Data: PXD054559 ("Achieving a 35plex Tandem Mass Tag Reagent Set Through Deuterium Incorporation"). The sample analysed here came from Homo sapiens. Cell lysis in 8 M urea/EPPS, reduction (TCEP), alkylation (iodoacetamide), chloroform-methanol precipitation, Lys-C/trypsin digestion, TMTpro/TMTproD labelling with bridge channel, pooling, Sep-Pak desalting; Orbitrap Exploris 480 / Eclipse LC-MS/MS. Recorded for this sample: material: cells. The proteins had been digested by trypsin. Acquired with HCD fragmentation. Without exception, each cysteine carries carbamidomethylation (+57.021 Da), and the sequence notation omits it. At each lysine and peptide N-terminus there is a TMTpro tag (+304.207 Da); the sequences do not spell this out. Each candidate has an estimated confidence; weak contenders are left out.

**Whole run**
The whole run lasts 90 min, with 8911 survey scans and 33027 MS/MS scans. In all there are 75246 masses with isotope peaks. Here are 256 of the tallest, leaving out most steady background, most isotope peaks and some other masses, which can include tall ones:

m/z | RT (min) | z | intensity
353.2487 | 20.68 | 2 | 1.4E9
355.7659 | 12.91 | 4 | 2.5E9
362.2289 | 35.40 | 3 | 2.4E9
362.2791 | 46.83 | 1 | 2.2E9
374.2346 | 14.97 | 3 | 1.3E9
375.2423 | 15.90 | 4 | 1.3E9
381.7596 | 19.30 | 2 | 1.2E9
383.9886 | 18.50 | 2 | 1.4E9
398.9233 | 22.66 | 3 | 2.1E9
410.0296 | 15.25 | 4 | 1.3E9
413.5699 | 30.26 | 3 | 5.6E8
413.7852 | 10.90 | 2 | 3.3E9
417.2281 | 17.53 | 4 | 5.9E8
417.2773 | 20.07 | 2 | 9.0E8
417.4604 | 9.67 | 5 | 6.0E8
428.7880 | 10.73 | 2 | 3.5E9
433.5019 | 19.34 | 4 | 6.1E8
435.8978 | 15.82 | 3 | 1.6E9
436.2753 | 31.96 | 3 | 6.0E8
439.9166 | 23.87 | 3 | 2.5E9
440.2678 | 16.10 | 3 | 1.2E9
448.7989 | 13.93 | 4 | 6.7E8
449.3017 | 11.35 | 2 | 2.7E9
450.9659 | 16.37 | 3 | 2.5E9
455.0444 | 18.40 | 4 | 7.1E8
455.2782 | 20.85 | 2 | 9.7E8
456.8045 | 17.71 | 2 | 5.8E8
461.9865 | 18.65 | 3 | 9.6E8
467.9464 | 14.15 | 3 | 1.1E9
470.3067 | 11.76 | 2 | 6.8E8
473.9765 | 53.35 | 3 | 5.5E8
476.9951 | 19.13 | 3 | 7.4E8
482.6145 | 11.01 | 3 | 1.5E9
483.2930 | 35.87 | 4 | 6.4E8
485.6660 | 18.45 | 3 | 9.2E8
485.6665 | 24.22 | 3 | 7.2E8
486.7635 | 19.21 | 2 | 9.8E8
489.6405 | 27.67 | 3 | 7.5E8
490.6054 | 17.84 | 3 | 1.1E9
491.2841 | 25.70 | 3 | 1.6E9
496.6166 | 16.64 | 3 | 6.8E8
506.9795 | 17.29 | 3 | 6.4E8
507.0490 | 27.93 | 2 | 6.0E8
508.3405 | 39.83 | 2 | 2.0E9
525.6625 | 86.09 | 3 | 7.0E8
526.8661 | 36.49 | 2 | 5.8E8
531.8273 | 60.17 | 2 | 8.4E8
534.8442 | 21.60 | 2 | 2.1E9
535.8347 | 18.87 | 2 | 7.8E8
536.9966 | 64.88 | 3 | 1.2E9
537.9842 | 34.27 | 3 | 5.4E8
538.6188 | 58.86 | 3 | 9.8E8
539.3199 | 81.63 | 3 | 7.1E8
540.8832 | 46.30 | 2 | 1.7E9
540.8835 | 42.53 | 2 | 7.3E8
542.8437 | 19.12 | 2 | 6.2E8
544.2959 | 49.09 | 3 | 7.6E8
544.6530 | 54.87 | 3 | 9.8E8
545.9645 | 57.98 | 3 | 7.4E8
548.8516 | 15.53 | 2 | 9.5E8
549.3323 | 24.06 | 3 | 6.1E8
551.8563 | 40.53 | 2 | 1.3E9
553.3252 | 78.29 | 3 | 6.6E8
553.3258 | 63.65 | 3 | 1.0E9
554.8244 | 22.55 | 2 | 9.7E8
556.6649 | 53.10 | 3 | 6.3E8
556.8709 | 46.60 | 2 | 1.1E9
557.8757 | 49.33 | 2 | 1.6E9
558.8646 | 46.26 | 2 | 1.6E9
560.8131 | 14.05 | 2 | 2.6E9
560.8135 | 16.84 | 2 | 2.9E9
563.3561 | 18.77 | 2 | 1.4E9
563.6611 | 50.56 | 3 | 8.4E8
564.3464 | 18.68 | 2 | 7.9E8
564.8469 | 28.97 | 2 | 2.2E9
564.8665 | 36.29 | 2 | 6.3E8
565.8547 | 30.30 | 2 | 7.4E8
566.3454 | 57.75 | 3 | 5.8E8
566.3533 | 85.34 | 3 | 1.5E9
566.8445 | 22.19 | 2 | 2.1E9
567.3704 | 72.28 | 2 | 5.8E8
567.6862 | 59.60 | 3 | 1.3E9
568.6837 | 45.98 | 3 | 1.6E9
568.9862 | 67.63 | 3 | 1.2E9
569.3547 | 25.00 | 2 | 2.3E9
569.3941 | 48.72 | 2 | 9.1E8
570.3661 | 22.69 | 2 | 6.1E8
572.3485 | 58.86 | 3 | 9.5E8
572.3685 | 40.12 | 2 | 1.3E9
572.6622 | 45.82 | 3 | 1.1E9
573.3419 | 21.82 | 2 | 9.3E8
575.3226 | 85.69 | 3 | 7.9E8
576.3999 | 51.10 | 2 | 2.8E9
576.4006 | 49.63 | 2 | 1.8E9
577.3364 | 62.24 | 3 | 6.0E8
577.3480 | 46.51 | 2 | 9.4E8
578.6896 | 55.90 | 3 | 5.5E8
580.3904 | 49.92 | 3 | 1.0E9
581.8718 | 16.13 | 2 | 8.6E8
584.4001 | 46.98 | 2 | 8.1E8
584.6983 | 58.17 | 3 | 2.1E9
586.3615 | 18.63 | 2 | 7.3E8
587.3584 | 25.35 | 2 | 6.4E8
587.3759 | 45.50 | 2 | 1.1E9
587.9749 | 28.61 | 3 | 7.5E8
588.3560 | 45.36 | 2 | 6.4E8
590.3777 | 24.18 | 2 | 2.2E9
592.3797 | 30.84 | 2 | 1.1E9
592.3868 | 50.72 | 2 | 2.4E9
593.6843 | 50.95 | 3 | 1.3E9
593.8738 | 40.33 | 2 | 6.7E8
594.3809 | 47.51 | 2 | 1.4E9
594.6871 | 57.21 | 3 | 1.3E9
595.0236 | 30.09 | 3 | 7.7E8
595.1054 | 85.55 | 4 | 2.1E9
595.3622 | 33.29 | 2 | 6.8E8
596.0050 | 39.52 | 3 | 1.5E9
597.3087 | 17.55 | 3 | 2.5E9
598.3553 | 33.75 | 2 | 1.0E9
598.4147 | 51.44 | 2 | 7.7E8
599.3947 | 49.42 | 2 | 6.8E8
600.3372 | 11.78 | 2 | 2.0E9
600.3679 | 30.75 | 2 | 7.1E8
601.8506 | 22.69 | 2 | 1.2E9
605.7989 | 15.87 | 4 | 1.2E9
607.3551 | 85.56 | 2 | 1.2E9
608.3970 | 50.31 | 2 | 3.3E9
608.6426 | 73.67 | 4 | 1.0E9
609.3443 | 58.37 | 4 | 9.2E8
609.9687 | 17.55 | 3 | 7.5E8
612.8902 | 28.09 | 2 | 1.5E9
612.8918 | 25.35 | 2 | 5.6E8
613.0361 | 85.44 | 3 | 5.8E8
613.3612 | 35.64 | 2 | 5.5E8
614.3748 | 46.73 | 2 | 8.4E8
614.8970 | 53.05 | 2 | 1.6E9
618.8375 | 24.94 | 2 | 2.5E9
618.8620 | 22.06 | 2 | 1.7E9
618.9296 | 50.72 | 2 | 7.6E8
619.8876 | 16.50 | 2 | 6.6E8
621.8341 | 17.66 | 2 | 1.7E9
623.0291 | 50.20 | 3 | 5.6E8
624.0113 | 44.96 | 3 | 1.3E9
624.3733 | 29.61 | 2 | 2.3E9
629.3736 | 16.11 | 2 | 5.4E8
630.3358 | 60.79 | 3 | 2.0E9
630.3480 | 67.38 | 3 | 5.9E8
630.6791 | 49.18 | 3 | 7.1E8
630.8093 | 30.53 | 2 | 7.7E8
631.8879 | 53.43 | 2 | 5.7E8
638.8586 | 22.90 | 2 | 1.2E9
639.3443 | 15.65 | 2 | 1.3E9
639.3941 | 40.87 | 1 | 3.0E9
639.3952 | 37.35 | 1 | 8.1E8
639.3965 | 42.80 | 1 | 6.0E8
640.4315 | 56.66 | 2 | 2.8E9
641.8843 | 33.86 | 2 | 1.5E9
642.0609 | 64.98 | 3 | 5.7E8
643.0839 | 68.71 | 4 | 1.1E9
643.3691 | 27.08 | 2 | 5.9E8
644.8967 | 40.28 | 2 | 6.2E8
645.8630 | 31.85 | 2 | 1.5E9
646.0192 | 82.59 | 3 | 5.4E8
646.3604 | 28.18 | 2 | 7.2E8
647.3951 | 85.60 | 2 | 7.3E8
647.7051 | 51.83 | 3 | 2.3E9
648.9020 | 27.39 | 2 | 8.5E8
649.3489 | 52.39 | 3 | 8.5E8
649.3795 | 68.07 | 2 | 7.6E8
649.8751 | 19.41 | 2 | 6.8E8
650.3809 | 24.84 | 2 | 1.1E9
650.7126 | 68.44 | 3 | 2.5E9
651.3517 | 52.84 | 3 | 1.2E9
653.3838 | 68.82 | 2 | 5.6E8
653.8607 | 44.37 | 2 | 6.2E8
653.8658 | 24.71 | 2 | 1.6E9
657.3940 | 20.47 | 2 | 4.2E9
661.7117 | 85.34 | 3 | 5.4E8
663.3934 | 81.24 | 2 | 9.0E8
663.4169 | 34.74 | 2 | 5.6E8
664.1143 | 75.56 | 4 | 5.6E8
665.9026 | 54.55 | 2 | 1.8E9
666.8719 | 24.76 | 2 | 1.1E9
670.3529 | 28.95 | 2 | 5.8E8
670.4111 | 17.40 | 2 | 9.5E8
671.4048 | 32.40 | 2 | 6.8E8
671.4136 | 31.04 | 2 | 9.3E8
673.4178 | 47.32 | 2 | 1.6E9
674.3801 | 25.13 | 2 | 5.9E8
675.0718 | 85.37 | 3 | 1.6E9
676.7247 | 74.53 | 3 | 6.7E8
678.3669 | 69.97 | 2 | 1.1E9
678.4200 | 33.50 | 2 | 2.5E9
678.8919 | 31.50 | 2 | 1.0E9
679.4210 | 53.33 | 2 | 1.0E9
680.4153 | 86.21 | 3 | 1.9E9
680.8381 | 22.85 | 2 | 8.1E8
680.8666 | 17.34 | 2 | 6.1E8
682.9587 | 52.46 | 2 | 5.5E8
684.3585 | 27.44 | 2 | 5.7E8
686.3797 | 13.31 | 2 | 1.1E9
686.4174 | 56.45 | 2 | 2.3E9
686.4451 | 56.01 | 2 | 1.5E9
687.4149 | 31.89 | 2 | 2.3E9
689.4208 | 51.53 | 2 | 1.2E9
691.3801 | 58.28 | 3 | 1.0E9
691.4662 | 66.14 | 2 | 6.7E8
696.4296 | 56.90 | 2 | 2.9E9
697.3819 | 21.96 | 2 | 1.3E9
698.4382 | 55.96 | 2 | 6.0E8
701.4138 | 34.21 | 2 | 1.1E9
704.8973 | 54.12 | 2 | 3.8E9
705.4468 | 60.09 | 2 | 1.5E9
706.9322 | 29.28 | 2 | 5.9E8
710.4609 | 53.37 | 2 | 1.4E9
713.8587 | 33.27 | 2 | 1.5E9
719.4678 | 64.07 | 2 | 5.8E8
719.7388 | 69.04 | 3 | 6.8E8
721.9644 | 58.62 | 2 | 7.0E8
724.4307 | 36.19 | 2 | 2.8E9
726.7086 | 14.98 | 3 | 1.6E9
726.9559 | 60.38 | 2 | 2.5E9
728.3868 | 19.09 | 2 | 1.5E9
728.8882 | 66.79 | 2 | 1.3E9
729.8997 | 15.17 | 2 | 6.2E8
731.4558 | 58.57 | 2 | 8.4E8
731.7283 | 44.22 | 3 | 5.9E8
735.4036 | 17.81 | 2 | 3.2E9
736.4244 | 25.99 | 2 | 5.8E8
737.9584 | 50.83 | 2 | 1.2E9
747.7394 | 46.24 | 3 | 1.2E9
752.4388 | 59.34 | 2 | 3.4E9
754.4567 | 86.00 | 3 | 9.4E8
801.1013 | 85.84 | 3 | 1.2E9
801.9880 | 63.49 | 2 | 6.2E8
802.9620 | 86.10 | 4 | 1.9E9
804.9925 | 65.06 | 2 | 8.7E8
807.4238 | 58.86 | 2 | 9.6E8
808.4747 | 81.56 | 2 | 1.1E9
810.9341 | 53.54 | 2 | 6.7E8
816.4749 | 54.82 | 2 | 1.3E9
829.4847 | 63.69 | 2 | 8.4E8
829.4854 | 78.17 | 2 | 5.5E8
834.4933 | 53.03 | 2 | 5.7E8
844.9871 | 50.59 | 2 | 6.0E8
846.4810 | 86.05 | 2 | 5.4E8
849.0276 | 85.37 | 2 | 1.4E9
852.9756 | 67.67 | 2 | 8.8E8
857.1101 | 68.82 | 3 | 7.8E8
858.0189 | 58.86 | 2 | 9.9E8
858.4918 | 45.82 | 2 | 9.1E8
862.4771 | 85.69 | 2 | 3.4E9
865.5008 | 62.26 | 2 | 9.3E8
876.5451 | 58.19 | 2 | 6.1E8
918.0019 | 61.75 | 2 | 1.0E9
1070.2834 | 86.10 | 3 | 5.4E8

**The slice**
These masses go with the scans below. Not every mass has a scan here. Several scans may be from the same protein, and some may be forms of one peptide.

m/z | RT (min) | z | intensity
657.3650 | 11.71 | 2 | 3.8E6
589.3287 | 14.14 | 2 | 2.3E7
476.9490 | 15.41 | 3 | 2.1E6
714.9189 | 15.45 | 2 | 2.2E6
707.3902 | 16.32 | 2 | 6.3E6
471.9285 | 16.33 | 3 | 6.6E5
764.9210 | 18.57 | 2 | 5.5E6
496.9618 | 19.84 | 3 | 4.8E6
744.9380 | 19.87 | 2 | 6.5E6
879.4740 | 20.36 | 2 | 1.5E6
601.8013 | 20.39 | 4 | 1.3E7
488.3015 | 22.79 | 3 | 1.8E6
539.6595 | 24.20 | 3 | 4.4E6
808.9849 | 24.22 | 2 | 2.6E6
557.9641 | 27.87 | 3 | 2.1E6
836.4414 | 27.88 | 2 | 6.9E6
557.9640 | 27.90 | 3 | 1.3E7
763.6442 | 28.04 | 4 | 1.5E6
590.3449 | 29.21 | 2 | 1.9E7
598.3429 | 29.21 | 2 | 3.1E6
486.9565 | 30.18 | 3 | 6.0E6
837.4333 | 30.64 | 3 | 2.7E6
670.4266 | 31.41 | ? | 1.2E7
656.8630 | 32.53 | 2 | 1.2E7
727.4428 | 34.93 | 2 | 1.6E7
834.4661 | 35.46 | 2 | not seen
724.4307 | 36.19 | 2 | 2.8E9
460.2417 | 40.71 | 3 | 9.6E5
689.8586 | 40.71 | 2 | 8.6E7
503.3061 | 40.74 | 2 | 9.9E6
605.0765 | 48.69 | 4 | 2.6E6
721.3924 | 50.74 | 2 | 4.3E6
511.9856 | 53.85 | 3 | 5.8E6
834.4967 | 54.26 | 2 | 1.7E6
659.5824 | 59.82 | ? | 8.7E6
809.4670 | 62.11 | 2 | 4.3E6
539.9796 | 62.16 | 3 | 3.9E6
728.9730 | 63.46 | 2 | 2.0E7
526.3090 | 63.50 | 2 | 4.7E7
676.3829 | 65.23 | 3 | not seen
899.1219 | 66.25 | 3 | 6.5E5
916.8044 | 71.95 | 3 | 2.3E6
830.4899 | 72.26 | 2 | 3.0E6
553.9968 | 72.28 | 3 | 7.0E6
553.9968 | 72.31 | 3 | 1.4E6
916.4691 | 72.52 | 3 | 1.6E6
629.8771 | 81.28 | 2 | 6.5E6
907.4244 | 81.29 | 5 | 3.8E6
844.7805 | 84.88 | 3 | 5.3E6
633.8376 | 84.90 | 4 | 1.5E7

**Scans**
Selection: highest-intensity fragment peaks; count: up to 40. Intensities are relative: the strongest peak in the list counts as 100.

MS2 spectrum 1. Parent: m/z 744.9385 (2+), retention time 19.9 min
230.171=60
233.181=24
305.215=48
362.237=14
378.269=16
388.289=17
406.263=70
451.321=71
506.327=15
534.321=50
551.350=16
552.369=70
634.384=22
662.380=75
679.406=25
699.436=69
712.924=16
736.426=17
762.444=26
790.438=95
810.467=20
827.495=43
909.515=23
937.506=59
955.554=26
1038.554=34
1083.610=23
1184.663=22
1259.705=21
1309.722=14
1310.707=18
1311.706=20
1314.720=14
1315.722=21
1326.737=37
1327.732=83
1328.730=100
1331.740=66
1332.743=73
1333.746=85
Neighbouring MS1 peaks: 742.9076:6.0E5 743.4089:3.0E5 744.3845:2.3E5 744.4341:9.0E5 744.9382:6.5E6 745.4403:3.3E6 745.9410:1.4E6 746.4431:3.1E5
Matched peaks:
790.44  b4
662.38  b3
451.32  y1
552.37  y2
406.26  b1
699.44  y3
937.51  b5
534.32  b2
305.22  tag ion
827.50  y4
1038.55  b6
955.55  y5
762.44  a4
909.52  a5
1083.61  y6
634.38  a3
810.47  y4-NH3
736.43  precursor-NH3²⁺
378.27  a1
506.33  a2
Sequence: TQQQFTK, 99%
From: Ankyrin repeat and KH domain-containing protein 1 (ANKHD1, Q8IWZ3)

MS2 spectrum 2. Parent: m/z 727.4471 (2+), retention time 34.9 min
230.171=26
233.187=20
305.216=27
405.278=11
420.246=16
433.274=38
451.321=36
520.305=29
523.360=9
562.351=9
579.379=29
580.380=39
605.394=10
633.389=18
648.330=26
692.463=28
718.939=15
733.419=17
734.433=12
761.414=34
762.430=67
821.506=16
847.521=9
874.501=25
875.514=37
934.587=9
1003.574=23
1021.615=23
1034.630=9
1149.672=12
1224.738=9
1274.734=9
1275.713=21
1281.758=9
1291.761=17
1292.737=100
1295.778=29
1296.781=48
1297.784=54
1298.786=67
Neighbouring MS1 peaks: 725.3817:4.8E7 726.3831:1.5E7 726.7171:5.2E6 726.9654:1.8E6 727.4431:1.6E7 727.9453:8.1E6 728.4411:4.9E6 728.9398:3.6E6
Matched peaks:
762.43  b4
433.27  b1
875.51  b5
451.32  y1
579.38  y2
520.31  b2
692.46  y3
305.22  tag ion
1003.57  b6
1021.62  y6
633.39  b3
821.51  y4
718.94  precursor-NH3²⁺
734.43  a4
405.28  a1
605.39  a3
934.59  y5
847.52  a5
562.35  y2-NH3
Sequence: QSLELQK, 99%
From: Tyrosine-protein kinase BAZ1B (BAZ1B, Q9UIG0)

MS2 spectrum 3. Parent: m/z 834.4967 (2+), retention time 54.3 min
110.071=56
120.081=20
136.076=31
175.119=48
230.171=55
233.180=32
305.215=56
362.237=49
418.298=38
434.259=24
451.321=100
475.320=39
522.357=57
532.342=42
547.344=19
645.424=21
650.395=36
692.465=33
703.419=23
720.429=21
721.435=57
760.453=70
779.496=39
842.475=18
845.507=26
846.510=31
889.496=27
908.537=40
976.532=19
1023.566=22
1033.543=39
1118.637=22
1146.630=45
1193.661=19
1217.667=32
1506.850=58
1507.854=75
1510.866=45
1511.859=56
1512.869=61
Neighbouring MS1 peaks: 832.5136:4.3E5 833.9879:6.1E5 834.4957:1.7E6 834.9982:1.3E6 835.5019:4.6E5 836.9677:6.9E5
Matched peaks:
451.32  y1
760.45  b5
522.36  y2
305.22  tag ion
362.24  b1
1146.63  b9
532.34  b3
908.54  y6
1033.54  b8
475.32  b2
779.50  y5
692.47  y4
1217.67  b10
889.50  b6
1023.57  y7
1118.64  y8-H2O
645.42  b4
1193.66  y9
976.53  b7
Sequence: GLGLDESGLAK, 99%
From: RuvB-like 1 (RUVBL1, Q9Y265)

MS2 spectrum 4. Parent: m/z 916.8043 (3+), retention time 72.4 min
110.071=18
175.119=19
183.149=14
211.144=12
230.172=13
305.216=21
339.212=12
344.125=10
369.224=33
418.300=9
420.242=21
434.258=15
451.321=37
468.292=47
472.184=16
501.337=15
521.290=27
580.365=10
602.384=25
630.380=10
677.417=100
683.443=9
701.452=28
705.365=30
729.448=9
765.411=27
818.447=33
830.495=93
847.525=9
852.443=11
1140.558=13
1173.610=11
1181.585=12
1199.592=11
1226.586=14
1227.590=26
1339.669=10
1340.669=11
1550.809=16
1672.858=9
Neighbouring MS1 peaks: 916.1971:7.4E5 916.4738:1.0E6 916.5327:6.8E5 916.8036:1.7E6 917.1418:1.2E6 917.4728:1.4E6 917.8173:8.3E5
Matched peaks:
468.29  y4
369.22  y3
765.41  b4
521.29  b2
1227.59  y11+i
305.22  tag ion
175.12  y1
110.07  immonium H
434.26  b1
1226.59  y11
1140.56  b19²⁺
1181.59  b20-NH3²⁺
1340.67  y12+i
852.44  b5
1339.67  y12
Sequence: ESPFSTSASPLLSGSQHFDVPPR selected as M+1, 85%
From: Exportin-1 (XPO1, O14980)

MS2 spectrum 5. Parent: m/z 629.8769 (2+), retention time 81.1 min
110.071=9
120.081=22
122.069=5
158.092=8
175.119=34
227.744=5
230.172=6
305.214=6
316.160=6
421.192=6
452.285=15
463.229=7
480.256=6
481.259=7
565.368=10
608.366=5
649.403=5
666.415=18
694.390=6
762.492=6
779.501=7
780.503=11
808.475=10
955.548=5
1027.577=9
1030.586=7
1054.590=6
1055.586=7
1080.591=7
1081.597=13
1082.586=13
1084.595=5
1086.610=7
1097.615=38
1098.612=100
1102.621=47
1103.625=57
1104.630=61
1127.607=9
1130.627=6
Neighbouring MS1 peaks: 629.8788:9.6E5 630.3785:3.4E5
Matched peaks:
175.12  y1
120.08  immonium F
666.42  b3
452.29  b1
565.37  b2
158.09  y1-NH3
463.23  y4-NH3
779.50  b4
480.26  y4
694.39  y6
305.21  tag ion
316.16  y3-NH3
Sequence: FITIFGTR, 99%
From: Annexin A5 (ANXA5, P08758)

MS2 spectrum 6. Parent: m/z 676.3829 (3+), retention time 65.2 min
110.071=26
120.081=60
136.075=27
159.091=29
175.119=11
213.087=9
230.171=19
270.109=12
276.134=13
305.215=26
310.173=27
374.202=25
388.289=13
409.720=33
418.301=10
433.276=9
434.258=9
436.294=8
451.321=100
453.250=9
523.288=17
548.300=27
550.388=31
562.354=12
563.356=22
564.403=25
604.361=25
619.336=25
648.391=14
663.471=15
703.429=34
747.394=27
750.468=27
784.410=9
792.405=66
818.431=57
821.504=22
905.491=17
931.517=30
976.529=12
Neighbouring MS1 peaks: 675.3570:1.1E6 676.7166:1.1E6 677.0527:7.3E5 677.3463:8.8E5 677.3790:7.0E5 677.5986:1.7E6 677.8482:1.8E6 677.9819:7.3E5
Matched peaks:
451.32  y1
120.08  immonium F
818.43  b5
931.52  b6
747.39  b4
750.47  y4
548.30  b2
305.22  tag ion
619.34  b3
564.40  y2
821.50  y5
276.13  internal FQ
433.28  b1
Sequence: QDAQALFQAGELK, 99%
From: Annexin A5 (ANXA5, P08758)

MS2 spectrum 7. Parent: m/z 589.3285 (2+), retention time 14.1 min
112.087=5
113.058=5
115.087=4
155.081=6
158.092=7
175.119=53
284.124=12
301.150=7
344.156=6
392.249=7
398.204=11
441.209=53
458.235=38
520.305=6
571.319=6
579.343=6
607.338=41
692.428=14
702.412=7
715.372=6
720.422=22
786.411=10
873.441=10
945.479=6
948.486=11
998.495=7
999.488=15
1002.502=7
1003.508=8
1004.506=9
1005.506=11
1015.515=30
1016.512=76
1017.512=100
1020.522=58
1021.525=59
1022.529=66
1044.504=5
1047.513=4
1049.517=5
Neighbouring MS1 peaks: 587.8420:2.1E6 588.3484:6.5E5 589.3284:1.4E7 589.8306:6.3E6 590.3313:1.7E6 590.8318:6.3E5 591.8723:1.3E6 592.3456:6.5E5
Matched peaks:
175.12  y1
441.21  y4-NH3
607.34  b4
458.24  y4
720.42  b5
692.43  a5
284.12  internal PGE
786.41  y8
702.41  b5-H2O
158.09  y1-NH3
392.25  b1
571.32  y5
579.34  a4
715.37  y7
520.31  b3
344.16  y3-NH3
112.09  immonium R-NH3
Sequence: SAGSIPGER, 99%
From: Transcription factor p65 (RELA, Q04206)

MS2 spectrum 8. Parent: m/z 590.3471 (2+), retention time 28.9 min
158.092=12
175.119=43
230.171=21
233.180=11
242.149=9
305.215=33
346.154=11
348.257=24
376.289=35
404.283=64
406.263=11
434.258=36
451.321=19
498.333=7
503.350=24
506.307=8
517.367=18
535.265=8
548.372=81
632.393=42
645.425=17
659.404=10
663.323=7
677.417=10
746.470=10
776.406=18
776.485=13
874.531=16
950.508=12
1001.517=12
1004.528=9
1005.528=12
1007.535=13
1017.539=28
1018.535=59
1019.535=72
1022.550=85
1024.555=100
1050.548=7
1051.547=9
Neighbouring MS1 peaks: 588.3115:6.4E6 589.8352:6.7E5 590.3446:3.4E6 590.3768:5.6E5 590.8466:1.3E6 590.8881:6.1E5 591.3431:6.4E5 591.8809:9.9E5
Matched peaks:
404.28  b1
175.12  y1
376.29  a1
305.22  tag ion
517.37  b2
776.41  y7
645.43  b3
874.53  b6
158.09  y1-NH3
346.15  y3-NH3
746.47  b4
535.27  y5
663.32  y6
Sequence: VLQTAGMR, 99%
From: FERM, ARHGEF and pleckstrin domain-containing protein 2 (FARP2, O94887)

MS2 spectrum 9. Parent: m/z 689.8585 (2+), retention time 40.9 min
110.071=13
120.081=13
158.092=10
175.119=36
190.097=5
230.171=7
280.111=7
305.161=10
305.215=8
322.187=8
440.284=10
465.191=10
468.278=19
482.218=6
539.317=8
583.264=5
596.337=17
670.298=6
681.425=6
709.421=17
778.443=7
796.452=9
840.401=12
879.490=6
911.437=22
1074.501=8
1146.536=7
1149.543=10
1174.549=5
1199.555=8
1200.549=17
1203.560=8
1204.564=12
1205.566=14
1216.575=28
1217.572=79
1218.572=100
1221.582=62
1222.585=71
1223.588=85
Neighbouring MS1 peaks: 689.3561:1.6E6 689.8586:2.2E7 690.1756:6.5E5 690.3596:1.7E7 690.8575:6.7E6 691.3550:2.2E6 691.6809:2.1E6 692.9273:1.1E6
Matched peaks:
175.12  y1
911.44  y8
468.28  b1
596.34  b3
709.42  b4
120.08  immonium F
840.40  y7
305.16  y2-NH3
465.19  y3-NH3
440.28  a1
158.09  y1-NH3
796.45  b5
305.22  tag ion
322.19  y2
539.32  b2
778.44  b5-H2O
879.49  b6-H2O
670.30  y5
681.43  a4
482.22  y3
583.26  y4
Sequence: YAGLSTCFR, 99%
From: Serine--tRNA ligase, cytoplasmic (SARS1, P49591)

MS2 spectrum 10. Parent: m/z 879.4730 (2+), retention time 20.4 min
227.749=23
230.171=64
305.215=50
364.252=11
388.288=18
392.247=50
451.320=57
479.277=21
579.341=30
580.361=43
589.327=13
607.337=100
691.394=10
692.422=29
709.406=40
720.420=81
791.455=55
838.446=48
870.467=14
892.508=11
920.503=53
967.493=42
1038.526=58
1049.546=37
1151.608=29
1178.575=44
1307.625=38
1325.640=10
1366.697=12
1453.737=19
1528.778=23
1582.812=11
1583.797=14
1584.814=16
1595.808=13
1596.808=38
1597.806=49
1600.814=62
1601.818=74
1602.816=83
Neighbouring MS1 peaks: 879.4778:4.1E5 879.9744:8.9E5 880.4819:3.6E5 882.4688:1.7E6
Matched peaks:
607.34  b3
451.32  y1
305.22  tag ion
392.25  b1
1307.63  b9
579.34  a3
1151.61  y7
479.28  b2
870.47  precursor-H2O²⁺
589.33  b3-H2O
1366.70  y9
892.51  y5
364.25  a1
Sequence: SSQMQSEPQK, 55%
From: Zinc finger protein 804B (ZNF804B, A4D1E1), if the peptide is right

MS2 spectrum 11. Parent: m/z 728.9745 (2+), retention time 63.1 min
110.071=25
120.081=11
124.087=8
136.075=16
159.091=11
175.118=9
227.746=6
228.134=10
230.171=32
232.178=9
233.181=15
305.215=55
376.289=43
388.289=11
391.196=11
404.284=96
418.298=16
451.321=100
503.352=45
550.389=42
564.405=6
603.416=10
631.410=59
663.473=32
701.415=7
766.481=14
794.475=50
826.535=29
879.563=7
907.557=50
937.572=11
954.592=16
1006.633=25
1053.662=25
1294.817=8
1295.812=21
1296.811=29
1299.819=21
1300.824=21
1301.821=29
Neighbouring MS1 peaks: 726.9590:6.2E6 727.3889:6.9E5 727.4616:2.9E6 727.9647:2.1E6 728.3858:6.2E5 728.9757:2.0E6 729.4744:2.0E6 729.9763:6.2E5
Matched peaks:
451.32  y1
404.28  b1
631.41  b3
305.22  tag ion
907.56  b5
794.48  b4
503.35  b2
376.29  a1
550.39  y2
663.47  y3
826.54  y4
1006.63  b6
1053.66  y6
136.08  immonium Y
954.59  y5
766.48  a4
391.20  internal VQY
937.57  y5-NH3
228.13  internal VQ
603.42  a3
879.56  a5
Sequence: VVQYLVK, 99%
From: Ankyrin repeat and KH domain-containing protein 1 (ANKHD1, Q8IWZ3)

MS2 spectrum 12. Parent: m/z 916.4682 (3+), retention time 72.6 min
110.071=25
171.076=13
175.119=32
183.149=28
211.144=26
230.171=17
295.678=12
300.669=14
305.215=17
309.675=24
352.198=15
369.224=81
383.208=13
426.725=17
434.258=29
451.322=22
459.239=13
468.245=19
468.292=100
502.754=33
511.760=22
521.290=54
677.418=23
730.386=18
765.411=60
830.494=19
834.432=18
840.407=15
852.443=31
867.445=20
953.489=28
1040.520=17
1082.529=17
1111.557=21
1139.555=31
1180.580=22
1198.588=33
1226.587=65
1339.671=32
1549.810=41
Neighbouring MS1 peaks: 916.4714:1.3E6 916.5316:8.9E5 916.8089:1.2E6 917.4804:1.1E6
Matched peaks:
468.29  y4
369.22  y3
1226.59  y11
765.41  b4
521.29  b2
1549.81  y14
1198.59  b9
1339.67  y12
175.12  y1
1139.56  y10
852.44  b5
434.26  b1
183.15  internal PL-CO
953.49  b6
211.14  internal PL
110.07  immonium H
1180.58  b9-H2O
1111.56  b8
867.45  y7
730.39  y6
834.43  b5-H2O
305.22  tag ion
1082.53  y9
1040.52  b7
352.20  y3-NH3
Sequence: ESPFSTSASPLLSGSQHFDVPPR, 99%
From: Exportin-1 (XPO1, O14980)

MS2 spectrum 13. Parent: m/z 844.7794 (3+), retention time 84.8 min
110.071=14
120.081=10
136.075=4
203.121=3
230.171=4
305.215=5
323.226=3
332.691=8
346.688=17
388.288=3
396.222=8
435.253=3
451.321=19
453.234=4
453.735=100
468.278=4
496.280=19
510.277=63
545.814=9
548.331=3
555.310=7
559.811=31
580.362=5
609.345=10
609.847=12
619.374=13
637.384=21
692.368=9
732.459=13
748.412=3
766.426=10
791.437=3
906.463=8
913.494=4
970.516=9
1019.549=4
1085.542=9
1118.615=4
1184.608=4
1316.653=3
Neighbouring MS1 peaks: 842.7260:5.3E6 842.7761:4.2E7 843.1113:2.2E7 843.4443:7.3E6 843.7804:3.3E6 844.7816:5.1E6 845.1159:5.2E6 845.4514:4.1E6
Matched peaks:
453.74  b5²⁺
510.28  b6²⁺
559.81  b7²⁺
637.38  y3
451.32  y1
346.69  b3²⁺
110.07  immonium H
619.37  y3-H2O
609.85  b8²⁺+i
609.35  b8²⁺
120.08  immonium F
766.43  y4
692.37  b3
970.52  y6
1085.54  y7
396.22  b4²⁺
906.46  b5
555.31  b2
305.22  tag ion
580.36  y2
136.08  immonium Y
1019.55  b6
1118.62  b7
1184.61  y8
468.28  b1
913.49  y5
791.44  b4
748.41  y4-H2O
Sequence: YSHVDLVVMVDGFEGEK, 99%
From: Serine--tRNA ligase, cytoplasmic (SARS1, P49591)

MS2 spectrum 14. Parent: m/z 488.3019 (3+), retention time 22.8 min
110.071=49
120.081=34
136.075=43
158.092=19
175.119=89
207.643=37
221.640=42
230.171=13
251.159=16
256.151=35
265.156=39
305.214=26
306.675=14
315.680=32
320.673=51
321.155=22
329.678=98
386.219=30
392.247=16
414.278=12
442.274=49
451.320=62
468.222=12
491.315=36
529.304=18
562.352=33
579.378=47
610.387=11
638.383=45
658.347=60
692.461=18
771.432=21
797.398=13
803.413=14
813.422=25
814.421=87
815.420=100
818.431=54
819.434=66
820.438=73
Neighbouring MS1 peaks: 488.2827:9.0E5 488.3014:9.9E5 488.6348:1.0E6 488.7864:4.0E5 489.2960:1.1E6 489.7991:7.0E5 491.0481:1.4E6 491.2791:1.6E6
Matched peaks:
329.68  b3²⁺
451.32  y1
658.35  b3
320.67  b3-H2O²⁺
110.07  immonium H
442.27  b1
579.38  y2
221.64  b1²⁺
265.16  b2²⁺
256.15  b2-H2O²⁺
562.35  y2-NH3
386.22  b4²⁺
305.21  tag ion
771.43  b4
529.30  b2
692.46  y3
414.28  a1
Sequence: HSELLQK, 99%
From: Small ribosomal subunit protein bS1m (MRPS28, Q9Y2Q9)

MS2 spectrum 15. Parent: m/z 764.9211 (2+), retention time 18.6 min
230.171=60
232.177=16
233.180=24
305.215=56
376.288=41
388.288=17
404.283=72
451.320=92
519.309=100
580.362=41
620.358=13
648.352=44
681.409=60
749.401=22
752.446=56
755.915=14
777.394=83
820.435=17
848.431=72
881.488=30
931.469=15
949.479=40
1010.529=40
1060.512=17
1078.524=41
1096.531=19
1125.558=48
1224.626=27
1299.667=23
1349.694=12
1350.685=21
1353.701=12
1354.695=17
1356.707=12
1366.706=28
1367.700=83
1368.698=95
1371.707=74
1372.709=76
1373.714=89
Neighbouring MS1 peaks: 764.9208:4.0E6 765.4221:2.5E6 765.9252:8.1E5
Matched peaks:
519.31  b2
451.32  y1
777.39  b4
404.28  b1
848.43  b5
681.41  y3
305.22  tag ion
752.45  y4
1125.56  y7
648.35  b3
580.36  y2
1078.52  b7
376.29  a1
949.48  b6
1010.53  y6
881.49  y5
749.40  a4
1060.51  b7-H2O
820.44  a5
931.47  b6-H2O
755.92  precursor-H2O²⁺
620.36  a3
Sequence: VDEEATEK, 99%
From: Tyrosine-protein kinase BAZ1B (BAZ1B, Q9UIG0)

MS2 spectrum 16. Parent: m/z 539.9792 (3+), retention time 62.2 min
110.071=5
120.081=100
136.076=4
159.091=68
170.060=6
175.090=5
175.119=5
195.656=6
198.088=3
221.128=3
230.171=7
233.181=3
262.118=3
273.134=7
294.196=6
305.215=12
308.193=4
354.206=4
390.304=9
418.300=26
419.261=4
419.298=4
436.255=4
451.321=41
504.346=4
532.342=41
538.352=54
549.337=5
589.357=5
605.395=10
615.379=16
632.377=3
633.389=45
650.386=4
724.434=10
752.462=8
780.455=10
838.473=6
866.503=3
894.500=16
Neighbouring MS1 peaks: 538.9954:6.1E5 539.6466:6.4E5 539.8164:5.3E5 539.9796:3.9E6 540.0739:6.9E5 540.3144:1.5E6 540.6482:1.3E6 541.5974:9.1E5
Matched peaks:
120.08  immonium F
159.09  immonium W
538.35  y2
633.39  b3
451.32  y1
532.34  b2
418.30  b1
894.50  b5
615.38  b3-H2O
305.22  tag ion
780.46  b4
605.40  a3
724.43  y3
390.30  a1
752.46  a4
838.47  y4
354.21  y3-NH3²⁺
504.35  a2
866.50  a5
262.12  internal FN
Sequence: INTFNWSK, 99%
From: FERM, ARHGEF and pleckstrin domain-containing protein 2 (FARP2, O94887)

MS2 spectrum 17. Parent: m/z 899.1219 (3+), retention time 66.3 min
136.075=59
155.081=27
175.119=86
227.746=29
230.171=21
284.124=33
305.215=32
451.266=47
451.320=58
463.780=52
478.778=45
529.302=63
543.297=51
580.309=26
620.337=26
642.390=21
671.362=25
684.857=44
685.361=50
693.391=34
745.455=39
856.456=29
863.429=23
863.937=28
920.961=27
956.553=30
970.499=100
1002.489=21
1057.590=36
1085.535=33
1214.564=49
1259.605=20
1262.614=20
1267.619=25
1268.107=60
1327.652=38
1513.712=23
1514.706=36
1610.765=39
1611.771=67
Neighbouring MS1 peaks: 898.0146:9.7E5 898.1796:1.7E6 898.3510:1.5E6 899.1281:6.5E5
Matched peaks:
970.50  y7
175.12  y1
1611.77  y13+i
136.08  immonium Y
543.30  b7²⁺
685.36  b10²⁺+i
1214.56  y9
451.27  y3
478.78  b6²⁺
684.86  b10²⁺
1610.77  y13
1327.65  y10
1514.71  y12+i
693.39  y5
1085.54  y8
284.12  internal EPG
305.22  tag ion
956.55  b6
856.46  y6
863.94  b13²⁺+i
155.08  internal PG
620.34  b9²⁺
580.31  y4
1513.71  y12
863.43  b13²⁺
642.39  b3-NH3
Sequence: RPTPAEEPGELEDNYLEYLR, 99%
From: FHF complex subunit HOOK-interacting protein 1B (FHIP1B, Q8N612)

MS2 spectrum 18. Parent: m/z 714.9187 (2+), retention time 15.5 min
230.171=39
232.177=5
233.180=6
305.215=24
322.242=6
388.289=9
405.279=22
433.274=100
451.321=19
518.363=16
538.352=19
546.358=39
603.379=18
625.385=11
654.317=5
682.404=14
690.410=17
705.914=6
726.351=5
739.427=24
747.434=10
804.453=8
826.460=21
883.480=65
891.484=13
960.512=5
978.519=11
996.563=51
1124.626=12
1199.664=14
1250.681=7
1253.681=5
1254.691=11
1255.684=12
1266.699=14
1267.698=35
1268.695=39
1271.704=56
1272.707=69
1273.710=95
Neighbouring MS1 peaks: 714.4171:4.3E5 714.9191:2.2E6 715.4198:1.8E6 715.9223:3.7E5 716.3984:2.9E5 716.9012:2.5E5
Matched peaks:
433.27  b1
883.48  y7
996.56  y8
546.36  b2
305.22  tag ion
739.43  y5
405.28  a1
826.46  y6
538.35  y2
451.32  y1
603.38  b3
690.41  b4
518.36  a2
682.40  y4
891.48  b7
978.52  b8
625.39  y3
747.43  b5
804.45  b6
705.91  precursor-H2O²⁺
960.51  b8-H2O
Sequence: QIGSGGSSK, 99%
From: Dual specificity protein kinase TTK (TTK, P33981)

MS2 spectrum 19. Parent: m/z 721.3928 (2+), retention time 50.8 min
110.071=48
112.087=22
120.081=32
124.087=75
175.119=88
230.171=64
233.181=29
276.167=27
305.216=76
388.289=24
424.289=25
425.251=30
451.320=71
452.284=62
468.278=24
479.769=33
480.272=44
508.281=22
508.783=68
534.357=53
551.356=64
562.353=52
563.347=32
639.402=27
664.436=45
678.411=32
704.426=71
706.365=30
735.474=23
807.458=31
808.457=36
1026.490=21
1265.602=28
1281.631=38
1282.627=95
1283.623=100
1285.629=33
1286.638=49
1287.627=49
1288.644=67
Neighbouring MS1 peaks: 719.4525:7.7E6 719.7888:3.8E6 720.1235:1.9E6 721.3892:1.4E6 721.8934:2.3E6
Matched peaks: nothing assigned
Sequence: unassigned

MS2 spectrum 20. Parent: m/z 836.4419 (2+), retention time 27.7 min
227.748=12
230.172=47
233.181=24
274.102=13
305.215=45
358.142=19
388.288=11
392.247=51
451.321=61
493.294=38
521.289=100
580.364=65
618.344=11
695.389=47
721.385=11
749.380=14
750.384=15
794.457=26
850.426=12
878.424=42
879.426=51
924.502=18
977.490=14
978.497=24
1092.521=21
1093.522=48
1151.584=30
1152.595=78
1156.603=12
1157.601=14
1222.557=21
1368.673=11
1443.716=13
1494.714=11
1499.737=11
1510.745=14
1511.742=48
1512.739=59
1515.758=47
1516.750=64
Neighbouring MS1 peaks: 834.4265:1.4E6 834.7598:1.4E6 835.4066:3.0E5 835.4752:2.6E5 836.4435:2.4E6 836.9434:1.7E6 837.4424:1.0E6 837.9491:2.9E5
Matched peaks:
521.29  b2
580.36  y2
451.32  y1
392.25  b1
695.39  y3
305.22  tag ion
878.42  b5
493.29  a2
1151.58  y7
794.46  y4
1092.52  b7
358.14  internal EPM
977.49  b6
749.38  b4
850.43  a5
618.34  b3
721.39  a4
Sequence: SEPMEVDEK, 99%
From: CREB-binding protein (CREBBP, Q92793)

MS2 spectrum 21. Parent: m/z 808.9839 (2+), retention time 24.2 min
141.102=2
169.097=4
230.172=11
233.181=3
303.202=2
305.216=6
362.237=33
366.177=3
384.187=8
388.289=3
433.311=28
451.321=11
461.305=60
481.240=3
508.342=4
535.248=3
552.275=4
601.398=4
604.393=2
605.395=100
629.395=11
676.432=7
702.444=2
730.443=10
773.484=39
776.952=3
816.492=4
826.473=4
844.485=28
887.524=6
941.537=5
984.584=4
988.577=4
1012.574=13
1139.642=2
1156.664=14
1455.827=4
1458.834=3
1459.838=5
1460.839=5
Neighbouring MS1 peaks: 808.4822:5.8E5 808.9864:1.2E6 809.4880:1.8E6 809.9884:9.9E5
Matched peaks:
605.40  y3
461.31  b2
773.48  y5
362.24  b1
844.49  b6
433.31  a2
1156.66  y9
1012.57  b8
629.40  b4
451.32  y1
730.44  b5
384.19  internal PATN
676.43  y4
887.52  y6
305.22  tag ion
941.54  b7
508.34  y2
816.49  a6
169.10  internal PA
826.47  b6-H2O
984.58  a8
601.40  a4
552.28  internal PATNPA
988.58  y7
481.24  internal PATNP
1139.64  y9-NH3
702.44  a5
141.10  internal PA-CO
Sequence: GVPATNPAPGK, 99%
From: Chromobox protein homolog 2 (CBX2, Q14781)

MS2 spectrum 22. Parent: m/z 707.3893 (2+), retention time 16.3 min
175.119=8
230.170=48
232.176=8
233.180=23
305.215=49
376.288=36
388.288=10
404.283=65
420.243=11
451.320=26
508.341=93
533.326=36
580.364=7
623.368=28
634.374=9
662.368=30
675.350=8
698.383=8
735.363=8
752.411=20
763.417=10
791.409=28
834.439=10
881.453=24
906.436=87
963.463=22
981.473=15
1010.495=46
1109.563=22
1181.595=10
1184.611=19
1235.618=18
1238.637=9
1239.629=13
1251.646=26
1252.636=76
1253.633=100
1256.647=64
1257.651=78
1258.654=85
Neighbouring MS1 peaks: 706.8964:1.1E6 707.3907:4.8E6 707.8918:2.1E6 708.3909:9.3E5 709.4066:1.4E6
Matched peaks:
508.34  y2
906.44  b5
404.28  b1
305.22  tag ion
1010.50  y6
376.29  a1
533.33  b2
662.37  b3
791.41  b4
623.37  y3
451.32  y1
881.45  y5
963.46  b6
752.41  y4
763.42  a4
634.37  a3
698.38  precursor-H2O²⁺
Sequence: VEEEDGK, 99%
From: Solute carrier family 12 member 2 (SLC12A2, P55011)

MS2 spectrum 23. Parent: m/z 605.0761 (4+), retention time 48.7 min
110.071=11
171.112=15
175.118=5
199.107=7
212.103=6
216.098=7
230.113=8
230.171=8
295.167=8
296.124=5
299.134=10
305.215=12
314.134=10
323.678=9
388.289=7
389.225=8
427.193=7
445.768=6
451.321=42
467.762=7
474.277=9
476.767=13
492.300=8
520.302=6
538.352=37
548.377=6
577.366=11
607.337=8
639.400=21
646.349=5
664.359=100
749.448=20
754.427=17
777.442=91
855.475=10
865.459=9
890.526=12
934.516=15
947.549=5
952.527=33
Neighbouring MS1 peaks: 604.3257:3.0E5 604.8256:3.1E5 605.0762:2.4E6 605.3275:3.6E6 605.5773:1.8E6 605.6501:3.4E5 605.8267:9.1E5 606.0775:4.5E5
Matched peaks:
664.36  b5
777.44  b6
451.32  y1
538.35  y2
952.53  y6
639.40  y3
749.45  a6
754.43  y4
934.52  y6-H2O
171.11  internal GL
476.77  y6²⁺
305.22  tag ion
890.53  b7
314.13  internal PTD
855.48  y5
607.34  b4
230.11  internal GAT
199.11  internal PT
467.76  y6-H2O²⁺
216.10  internal GAS
520.30  b3
212.10  internal GAT-H2O
296.12  internal PTD-H2O
947.55  b8
646.35  b5-H2O
Sequence: GTGSGLIGASGATMPTDTSK, 99%
From: Chromobox protein homolog 2 (CBX2, Q14781)

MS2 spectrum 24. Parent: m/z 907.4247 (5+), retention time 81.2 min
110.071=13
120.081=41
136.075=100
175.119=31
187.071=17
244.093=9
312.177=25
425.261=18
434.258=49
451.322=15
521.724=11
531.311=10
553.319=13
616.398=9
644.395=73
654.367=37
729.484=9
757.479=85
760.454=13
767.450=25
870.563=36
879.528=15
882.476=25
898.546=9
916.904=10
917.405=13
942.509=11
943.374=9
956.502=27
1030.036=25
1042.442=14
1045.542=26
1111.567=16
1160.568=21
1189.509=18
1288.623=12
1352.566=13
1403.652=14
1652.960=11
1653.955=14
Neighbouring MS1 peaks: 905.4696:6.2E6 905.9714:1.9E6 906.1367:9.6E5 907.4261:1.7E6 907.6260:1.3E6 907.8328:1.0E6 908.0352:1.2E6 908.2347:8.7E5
Matched peaks:
136.08  immonium Y
757.48  b4
644.40  b3
434.26  b1
120.08  immonium F
654.37  y5
870.56  b5
175.12  y1
956.50  b14²⁺
1045.54  y8
1030.04  b15²⁺
882.48  y7
767.45  y6
312.18  y2
1160.57  y9
425.26  y3
187.07  internal GE
1111.57  b16²⁺
1403.65  y11
110.07  immonium H
917.41  y16²⁺+i
553.32  y4
1288.62  y10
916.90  y16²⁺
531.31  b2
729.48  a4
244.09  internal DQ
616.40  a3
Sequence: EPLLLPEDDTRDNVFYYGEEGGGEEDQDYDITQLHR selected as M+1, 99%
From: Cadherin-3 (CDH3, P22223)

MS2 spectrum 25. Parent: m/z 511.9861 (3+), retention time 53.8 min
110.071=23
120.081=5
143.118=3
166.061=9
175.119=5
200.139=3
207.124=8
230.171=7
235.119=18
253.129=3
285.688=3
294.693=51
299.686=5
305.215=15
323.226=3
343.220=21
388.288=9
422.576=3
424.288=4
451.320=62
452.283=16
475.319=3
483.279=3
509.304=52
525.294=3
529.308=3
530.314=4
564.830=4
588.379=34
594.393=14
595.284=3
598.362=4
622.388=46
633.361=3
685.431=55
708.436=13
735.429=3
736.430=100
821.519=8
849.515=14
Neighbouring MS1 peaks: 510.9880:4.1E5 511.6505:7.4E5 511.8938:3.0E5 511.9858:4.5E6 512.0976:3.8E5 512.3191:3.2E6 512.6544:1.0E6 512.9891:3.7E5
Matched peaks:
736.43  b4
451.32  y1
685.43  y3
509.30  b2
294.69  y2²⁺
622.39  b3
588.38  y2
110.07  immonium H
343.22  y3²⁺
235.12  internal PH
452.28  b1
305.22  tag ion
849.52  b5
594.39  a3
708.44  a4
821.52  a5
207.12  internal PH-CO
120.08  immonium F
424.29  a1
Sequence: FGINIPHK, 99%
From: Protein kinase C eta type (PRKCH, P24723)

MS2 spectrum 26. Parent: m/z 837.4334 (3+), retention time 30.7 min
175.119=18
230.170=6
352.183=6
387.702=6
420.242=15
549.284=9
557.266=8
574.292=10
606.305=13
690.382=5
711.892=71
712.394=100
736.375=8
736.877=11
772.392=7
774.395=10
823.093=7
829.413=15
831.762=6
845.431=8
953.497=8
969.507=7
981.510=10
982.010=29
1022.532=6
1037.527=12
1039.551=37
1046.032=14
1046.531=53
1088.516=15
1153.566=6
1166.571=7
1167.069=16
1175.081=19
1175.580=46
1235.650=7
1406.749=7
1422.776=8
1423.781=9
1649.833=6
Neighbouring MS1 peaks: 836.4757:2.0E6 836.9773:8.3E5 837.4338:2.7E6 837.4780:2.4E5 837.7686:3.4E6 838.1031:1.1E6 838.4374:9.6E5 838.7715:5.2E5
Matched peaks:
712.39  y14²⁺+i
711.89  y14²⁺
1039.55  y10
175.12  y1
1088.52  b9
420.24  b1
829.41  y8
1046.03  y22²⁺
606.31  b3
1037.53  y22-NH3²⁺
736.88  b13²⁺+i
774.40  b5
981.51  y21²⁺
574.29  y5
549.28  b2
1423.78  y14+i
736.38  b13²⁺
845.43  b6
557.27  y5-NH3
1422.78  y14
1235.65  y12-NH3
772.39  y7
831.76  precursor-NH3³⁺
1022.53  y10-NH3
Sequence: DEGPAAAGDGLGRPLGPTPSQSR, 99%
From: Solute carrier family 12 member 2 (SLC12A2, P55011)

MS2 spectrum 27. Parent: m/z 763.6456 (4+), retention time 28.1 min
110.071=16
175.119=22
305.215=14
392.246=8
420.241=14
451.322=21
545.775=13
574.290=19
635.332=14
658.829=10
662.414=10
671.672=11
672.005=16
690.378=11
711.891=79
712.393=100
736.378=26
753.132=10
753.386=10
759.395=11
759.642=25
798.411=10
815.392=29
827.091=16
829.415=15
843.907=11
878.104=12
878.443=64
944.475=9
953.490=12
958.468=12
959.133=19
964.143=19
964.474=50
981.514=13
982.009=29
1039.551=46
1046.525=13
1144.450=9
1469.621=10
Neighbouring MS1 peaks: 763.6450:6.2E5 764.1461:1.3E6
Compared with scan 26, the neutral mass is about 541.27 Da heavier. Shared peaks include scan 26's b1, y1, y5, y8, y10, y14²⁺ and y21²⁺.
Matched peaks:
712.39  y14²⁺+i
711.89  y14²⁺
1039.55  y10
982.01  y21²⁺+i
815.39  b15²⁺
175.12  y1
574.29  y5
672.01  b19³⁺+i
829.42  y8
420.24  b1
305.22  tag ion
1046.53  b20-H2O²⁺
545.78  b8²⁺
981.51  y21²⁺
878.10  y28³⁺
690.38  b5
671.67  b19³⁺
843.91  b16²⁺
658.83  y28⁴⁺
944.48  b7-NH3
392.25  a1
Sequence: DGGGVRDEGPAAAGDGLGRPLGPTPSQSR, 90%
From: Solute carrier family 12 member 2 (SLC12A2, P55011)

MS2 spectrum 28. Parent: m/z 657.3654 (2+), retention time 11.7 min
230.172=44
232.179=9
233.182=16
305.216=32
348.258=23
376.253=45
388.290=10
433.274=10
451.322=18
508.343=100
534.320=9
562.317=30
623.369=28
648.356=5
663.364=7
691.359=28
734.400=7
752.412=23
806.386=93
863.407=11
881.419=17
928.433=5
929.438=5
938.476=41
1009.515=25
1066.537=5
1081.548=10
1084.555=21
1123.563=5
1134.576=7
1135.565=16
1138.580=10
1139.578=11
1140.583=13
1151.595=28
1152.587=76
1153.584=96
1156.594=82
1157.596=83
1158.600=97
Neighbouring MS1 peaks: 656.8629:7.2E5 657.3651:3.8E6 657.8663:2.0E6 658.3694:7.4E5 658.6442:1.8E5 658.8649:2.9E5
Matched peaks:
508.34  y2
806.39  b5
376.25  b1
938.48  y6
305.22  tag ion
562.32  b3
691.36  b4
623.37  y3
752.41  y4
348.26  a1
451.32  y1
863.41  b6
433.27  b2
534.32  a3
734.40  y4-H2O
663.36  a4
648.36  precursor-H2O²⁺
Sequence: AGEEDGK, 99%
From: Glutamate-rich protein 1 (ERICH1, Q86X53)

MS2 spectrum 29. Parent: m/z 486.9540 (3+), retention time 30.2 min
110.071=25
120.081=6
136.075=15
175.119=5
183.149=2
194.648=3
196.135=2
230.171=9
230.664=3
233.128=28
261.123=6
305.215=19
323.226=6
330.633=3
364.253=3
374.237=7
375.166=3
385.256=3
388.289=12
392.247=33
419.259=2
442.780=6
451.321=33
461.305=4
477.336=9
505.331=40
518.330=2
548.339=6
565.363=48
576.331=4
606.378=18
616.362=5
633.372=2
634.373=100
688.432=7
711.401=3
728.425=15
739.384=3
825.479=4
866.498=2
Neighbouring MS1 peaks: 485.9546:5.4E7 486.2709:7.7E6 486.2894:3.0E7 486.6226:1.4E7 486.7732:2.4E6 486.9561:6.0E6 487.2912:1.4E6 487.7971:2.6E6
Matched peaks:
634.37  b3
565.36  y2
505.33  b2
451.32  y1
392.25  b1
233.13  internal PY-CO
305.22  tag ion
606.38  a3
136.08  immonium Y
728.43  y3
477.34  a2
548.34  y2-NH3
261.12  internal PY
616.36  b3-H2O
825.48  y4
711.40  y3-NH3
364.25  a1
375.17  internal PYN
Sequence: SLEPYNK, 98%
From: Intraflagellar transport protein 70B (IFT70B, Q8N4P2) (or a close relative)

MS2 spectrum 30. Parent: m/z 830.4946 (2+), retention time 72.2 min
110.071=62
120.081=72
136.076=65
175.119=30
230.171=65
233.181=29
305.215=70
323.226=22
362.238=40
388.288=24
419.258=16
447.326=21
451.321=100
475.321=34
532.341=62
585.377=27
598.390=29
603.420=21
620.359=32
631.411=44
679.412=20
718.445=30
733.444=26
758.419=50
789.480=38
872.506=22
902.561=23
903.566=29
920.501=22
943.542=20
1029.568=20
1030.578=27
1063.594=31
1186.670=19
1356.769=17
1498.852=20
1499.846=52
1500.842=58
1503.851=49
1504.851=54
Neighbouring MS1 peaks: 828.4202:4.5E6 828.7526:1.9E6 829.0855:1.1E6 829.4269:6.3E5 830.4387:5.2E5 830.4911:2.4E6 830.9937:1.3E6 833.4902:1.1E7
Matched peaks:
451.32  y1
120.08  immonium F
305.22  tag ion
532.34  b3
758.42  y3
631.41  b4
362.24  b1
789.48  b6
475.32  b2
718.45  b5
598.39  y2
902.56  b7
603.42  a4
447.33  a2
1029.57  y6
Sequence: GLGVSALCFK, 99%
From: tRNA (34-2'-O)-methyltransferase regulator WDR6 (WDR6, Q9NNW5)

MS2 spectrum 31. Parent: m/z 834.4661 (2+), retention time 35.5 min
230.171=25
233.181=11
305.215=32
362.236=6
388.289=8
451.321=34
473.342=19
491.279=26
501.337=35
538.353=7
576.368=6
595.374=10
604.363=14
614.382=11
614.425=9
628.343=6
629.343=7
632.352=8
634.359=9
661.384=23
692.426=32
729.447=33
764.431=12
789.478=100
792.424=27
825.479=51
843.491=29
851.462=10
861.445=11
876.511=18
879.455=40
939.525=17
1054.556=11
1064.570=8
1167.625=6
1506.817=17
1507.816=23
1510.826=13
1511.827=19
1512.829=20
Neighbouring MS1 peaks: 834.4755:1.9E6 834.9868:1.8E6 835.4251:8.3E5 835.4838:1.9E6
Matched peaks:
789.48  y5
879.46  b6
451.32  y1
692.43  y4
305.22  tag ion
792.42  b5
491.28  b2
661.38  b4
876.51  y6
604.36  b3
764.43  a5
861.45  b6-H2O
595.37  y3
851.46  a6
1064.57  y8
538.35  y2
576.37  a3
362.24  b1
Sequence: GELGMSPPGSK, 99%
From: Chromobox protein homolog 2 (CBX2, Q14781)

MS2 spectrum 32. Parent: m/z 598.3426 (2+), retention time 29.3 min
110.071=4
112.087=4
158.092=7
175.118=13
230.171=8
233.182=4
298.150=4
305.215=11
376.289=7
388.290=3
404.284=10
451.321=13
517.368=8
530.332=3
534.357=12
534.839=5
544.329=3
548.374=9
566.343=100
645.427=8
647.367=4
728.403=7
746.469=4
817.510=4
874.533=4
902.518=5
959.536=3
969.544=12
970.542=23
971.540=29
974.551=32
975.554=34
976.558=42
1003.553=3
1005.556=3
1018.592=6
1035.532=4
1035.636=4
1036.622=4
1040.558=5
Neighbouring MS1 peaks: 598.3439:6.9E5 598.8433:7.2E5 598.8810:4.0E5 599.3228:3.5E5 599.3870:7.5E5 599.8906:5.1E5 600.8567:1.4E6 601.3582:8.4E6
Relative to scan 8, the neutral mass is about 15.99 Da heavier. Recurring here: scan 8's b1, b2, b3, b4, b6 and y1.
Matched peaks:
566.34  precursor-CH4SO²⁺
175.12  y1
305.22  tag ion
404.28  b1
645.43  b3
517.37  b2
728.40  y7-CH4SO
158.09  y1-NH3
376.29  a1
817.51  b5
112.09  immonium R-NH3
874.53  b6
746.47  b4
1003.55  b7-H2O
Sequence: VLQTAGM[Oxidation]R, 90%
From: FERM, ARHGEF and pleckstrin domain-containing protein 2 (FARP2, O94887)

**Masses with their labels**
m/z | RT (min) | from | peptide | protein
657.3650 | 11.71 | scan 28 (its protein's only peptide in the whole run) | AGEEDGK | ERICH1 (rests on one peptide)
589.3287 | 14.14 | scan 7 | SAGSIPGER | RELA
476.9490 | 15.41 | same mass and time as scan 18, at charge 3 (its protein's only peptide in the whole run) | QIGSGGSSK | TTK (rests on one peptide)
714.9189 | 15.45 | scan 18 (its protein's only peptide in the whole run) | QIGSGGSSK | TTK (rests on one peptide)
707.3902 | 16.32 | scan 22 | VEEEDGK | SLC12A2
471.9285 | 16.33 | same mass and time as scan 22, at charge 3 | VEEEDGK | SLC12A2
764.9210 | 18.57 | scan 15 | VDEEATEK | BAZ1B
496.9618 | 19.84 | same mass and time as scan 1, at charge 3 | TQQQFTK | ANKHD1
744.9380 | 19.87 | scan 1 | TQQQFTK | ANKHD1
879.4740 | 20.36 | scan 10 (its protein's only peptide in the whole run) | SSQMQSEPQK (uncertain) | ZNF804B, if the peptide is right (rests on one peptide)
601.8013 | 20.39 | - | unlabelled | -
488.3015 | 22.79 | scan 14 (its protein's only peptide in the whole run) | HSELLQK | MRPS28 (rests on one peptide)
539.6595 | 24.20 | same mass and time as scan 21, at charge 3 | GVPATNPAPGK | CBX2
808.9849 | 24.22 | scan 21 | GVPATNPAPGK | CBX2
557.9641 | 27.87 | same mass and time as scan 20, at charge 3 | SEPMEVDEK | CREBBP
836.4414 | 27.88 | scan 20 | SEPMEVDEK | CREBBP
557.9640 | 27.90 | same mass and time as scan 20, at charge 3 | SEPMEVDEK | CREBBP
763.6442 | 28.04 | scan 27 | DGGGVRDEGPAAAGDGLGRPLGPTPSQSR | SLC12A2
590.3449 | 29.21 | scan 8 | VLQTAGMR | FARP2
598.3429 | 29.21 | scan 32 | VLQTAGM[Oxidation]R | FARP2
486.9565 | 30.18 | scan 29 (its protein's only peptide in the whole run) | SLEPYNK | IFT70B (or a close relative) (rests on one peptide)
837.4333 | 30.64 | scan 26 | DEGPAAAGDGLGRPLGPTPSQSR | SLC12A2
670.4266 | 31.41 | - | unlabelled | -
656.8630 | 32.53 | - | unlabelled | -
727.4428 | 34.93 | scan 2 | QSLELQK | BAZ1B
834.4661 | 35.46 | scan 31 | GELGMSPPGSK | CBX2
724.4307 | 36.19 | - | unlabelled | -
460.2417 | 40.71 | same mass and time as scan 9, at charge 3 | YAGLSTCFR | SARS1
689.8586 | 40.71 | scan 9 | YAGLSTCFR | SARS1
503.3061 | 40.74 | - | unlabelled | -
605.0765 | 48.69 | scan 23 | GTGSGLIGASGATMPTDTSK | CBX2
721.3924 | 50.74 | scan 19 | unlabelled | -
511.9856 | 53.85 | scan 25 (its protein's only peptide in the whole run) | FGINIPHK | PRKCH (rests on one peptide)
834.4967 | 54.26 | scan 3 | GLGLDESGLAK | RUVBL1
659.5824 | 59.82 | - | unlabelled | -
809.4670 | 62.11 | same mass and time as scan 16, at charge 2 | INTFNWSK | FARP2
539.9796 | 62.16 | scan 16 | INTFNWSK | FARP2
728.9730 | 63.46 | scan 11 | VVQYLVK | ANKHD1
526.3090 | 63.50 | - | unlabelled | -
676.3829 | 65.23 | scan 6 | QDAQALFQAGELK | ANXA5
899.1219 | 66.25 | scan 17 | RPTPAEEPGELEDNYLEYLR | FHIP1B
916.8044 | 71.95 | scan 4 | ESPFSTSASPLLSGSQHFDVPPR selected as M+1 | XPO1
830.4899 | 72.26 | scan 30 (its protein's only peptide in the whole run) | GLGVSALCFK | WDR6 (rests on one peptide)
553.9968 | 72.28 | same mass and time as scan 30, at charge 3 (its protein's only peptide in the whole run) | GLGVSALCFK | WDR6 (rests on one peptide)
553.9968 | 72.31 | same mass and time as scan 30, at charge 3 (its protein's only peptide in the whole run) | GLGVSALCFK | WDR6 (rests on one peptide)
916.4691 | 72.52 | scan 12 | ESPFSTSASPLLSGSQHFDVPPR | XPO1
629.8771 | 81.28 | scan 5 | FITIFGTR | ANXA5
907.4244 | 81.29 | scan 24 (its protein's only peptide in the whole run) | EPLLLPEDDTRDNVFYYGEEGGGEEDQDYDITQLHR selected as M+1 | CDH3 (rests on one peptide)
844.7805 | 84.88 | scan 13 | YSHVDLVVMVDGFEGEK | SARS1
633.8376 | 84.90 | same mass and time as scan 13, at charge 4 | YSHVDLVVMVDGFEGEK | SARS1

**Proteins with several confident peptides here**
- Scans 1 and 11: 2 peptides of Ankyrin repeat and KH domain-containing protein 1 (ANKHD1, Q8IWZ3). These scans cover residues 849-855 and 1373-1379 of its 2542 residues.
- Scans 2 and 15: 2 peptides of Tyrosine-protein kinase BAZ1B (BAZ1B, Q9UIG0). These scans cover residues 143-150 and 1341-1347 of its 1483 residues.
- Scans 5 and 6: 2 peptides of Annexin A5 (ANXA5, P08758). These scans cover residues 174-186 and 194-201 of its 320 residues.
- Scans 8, 16 and 32: 2 peptides of FERM, ARHGEF and pleckstrin domain-containing protein 2 (FARP2, O94887). These scans cover residues 10-17 and 262-269 of its 1054 residues.
- Scans 9 and 13: 2 peptides of Serine--tRNA ligase, cytoplasmic (SARS1, P49591). These scans cover residues 168-184 and 294-302 of its 514 residues.
- Scans 21, 23 and 31: 3 peptides of Chromobox protein homolog 2 (CBX2, Q14781). These scans cover residues 297-307 and 380-410 of its 532 residues.
- Scans 22, 26 and 27: 3 peptides of Solute carrier family 12 member 2 (SLC12A2, P55011). These scans cover residues 52-80 and 977-983 of its 1212 residues.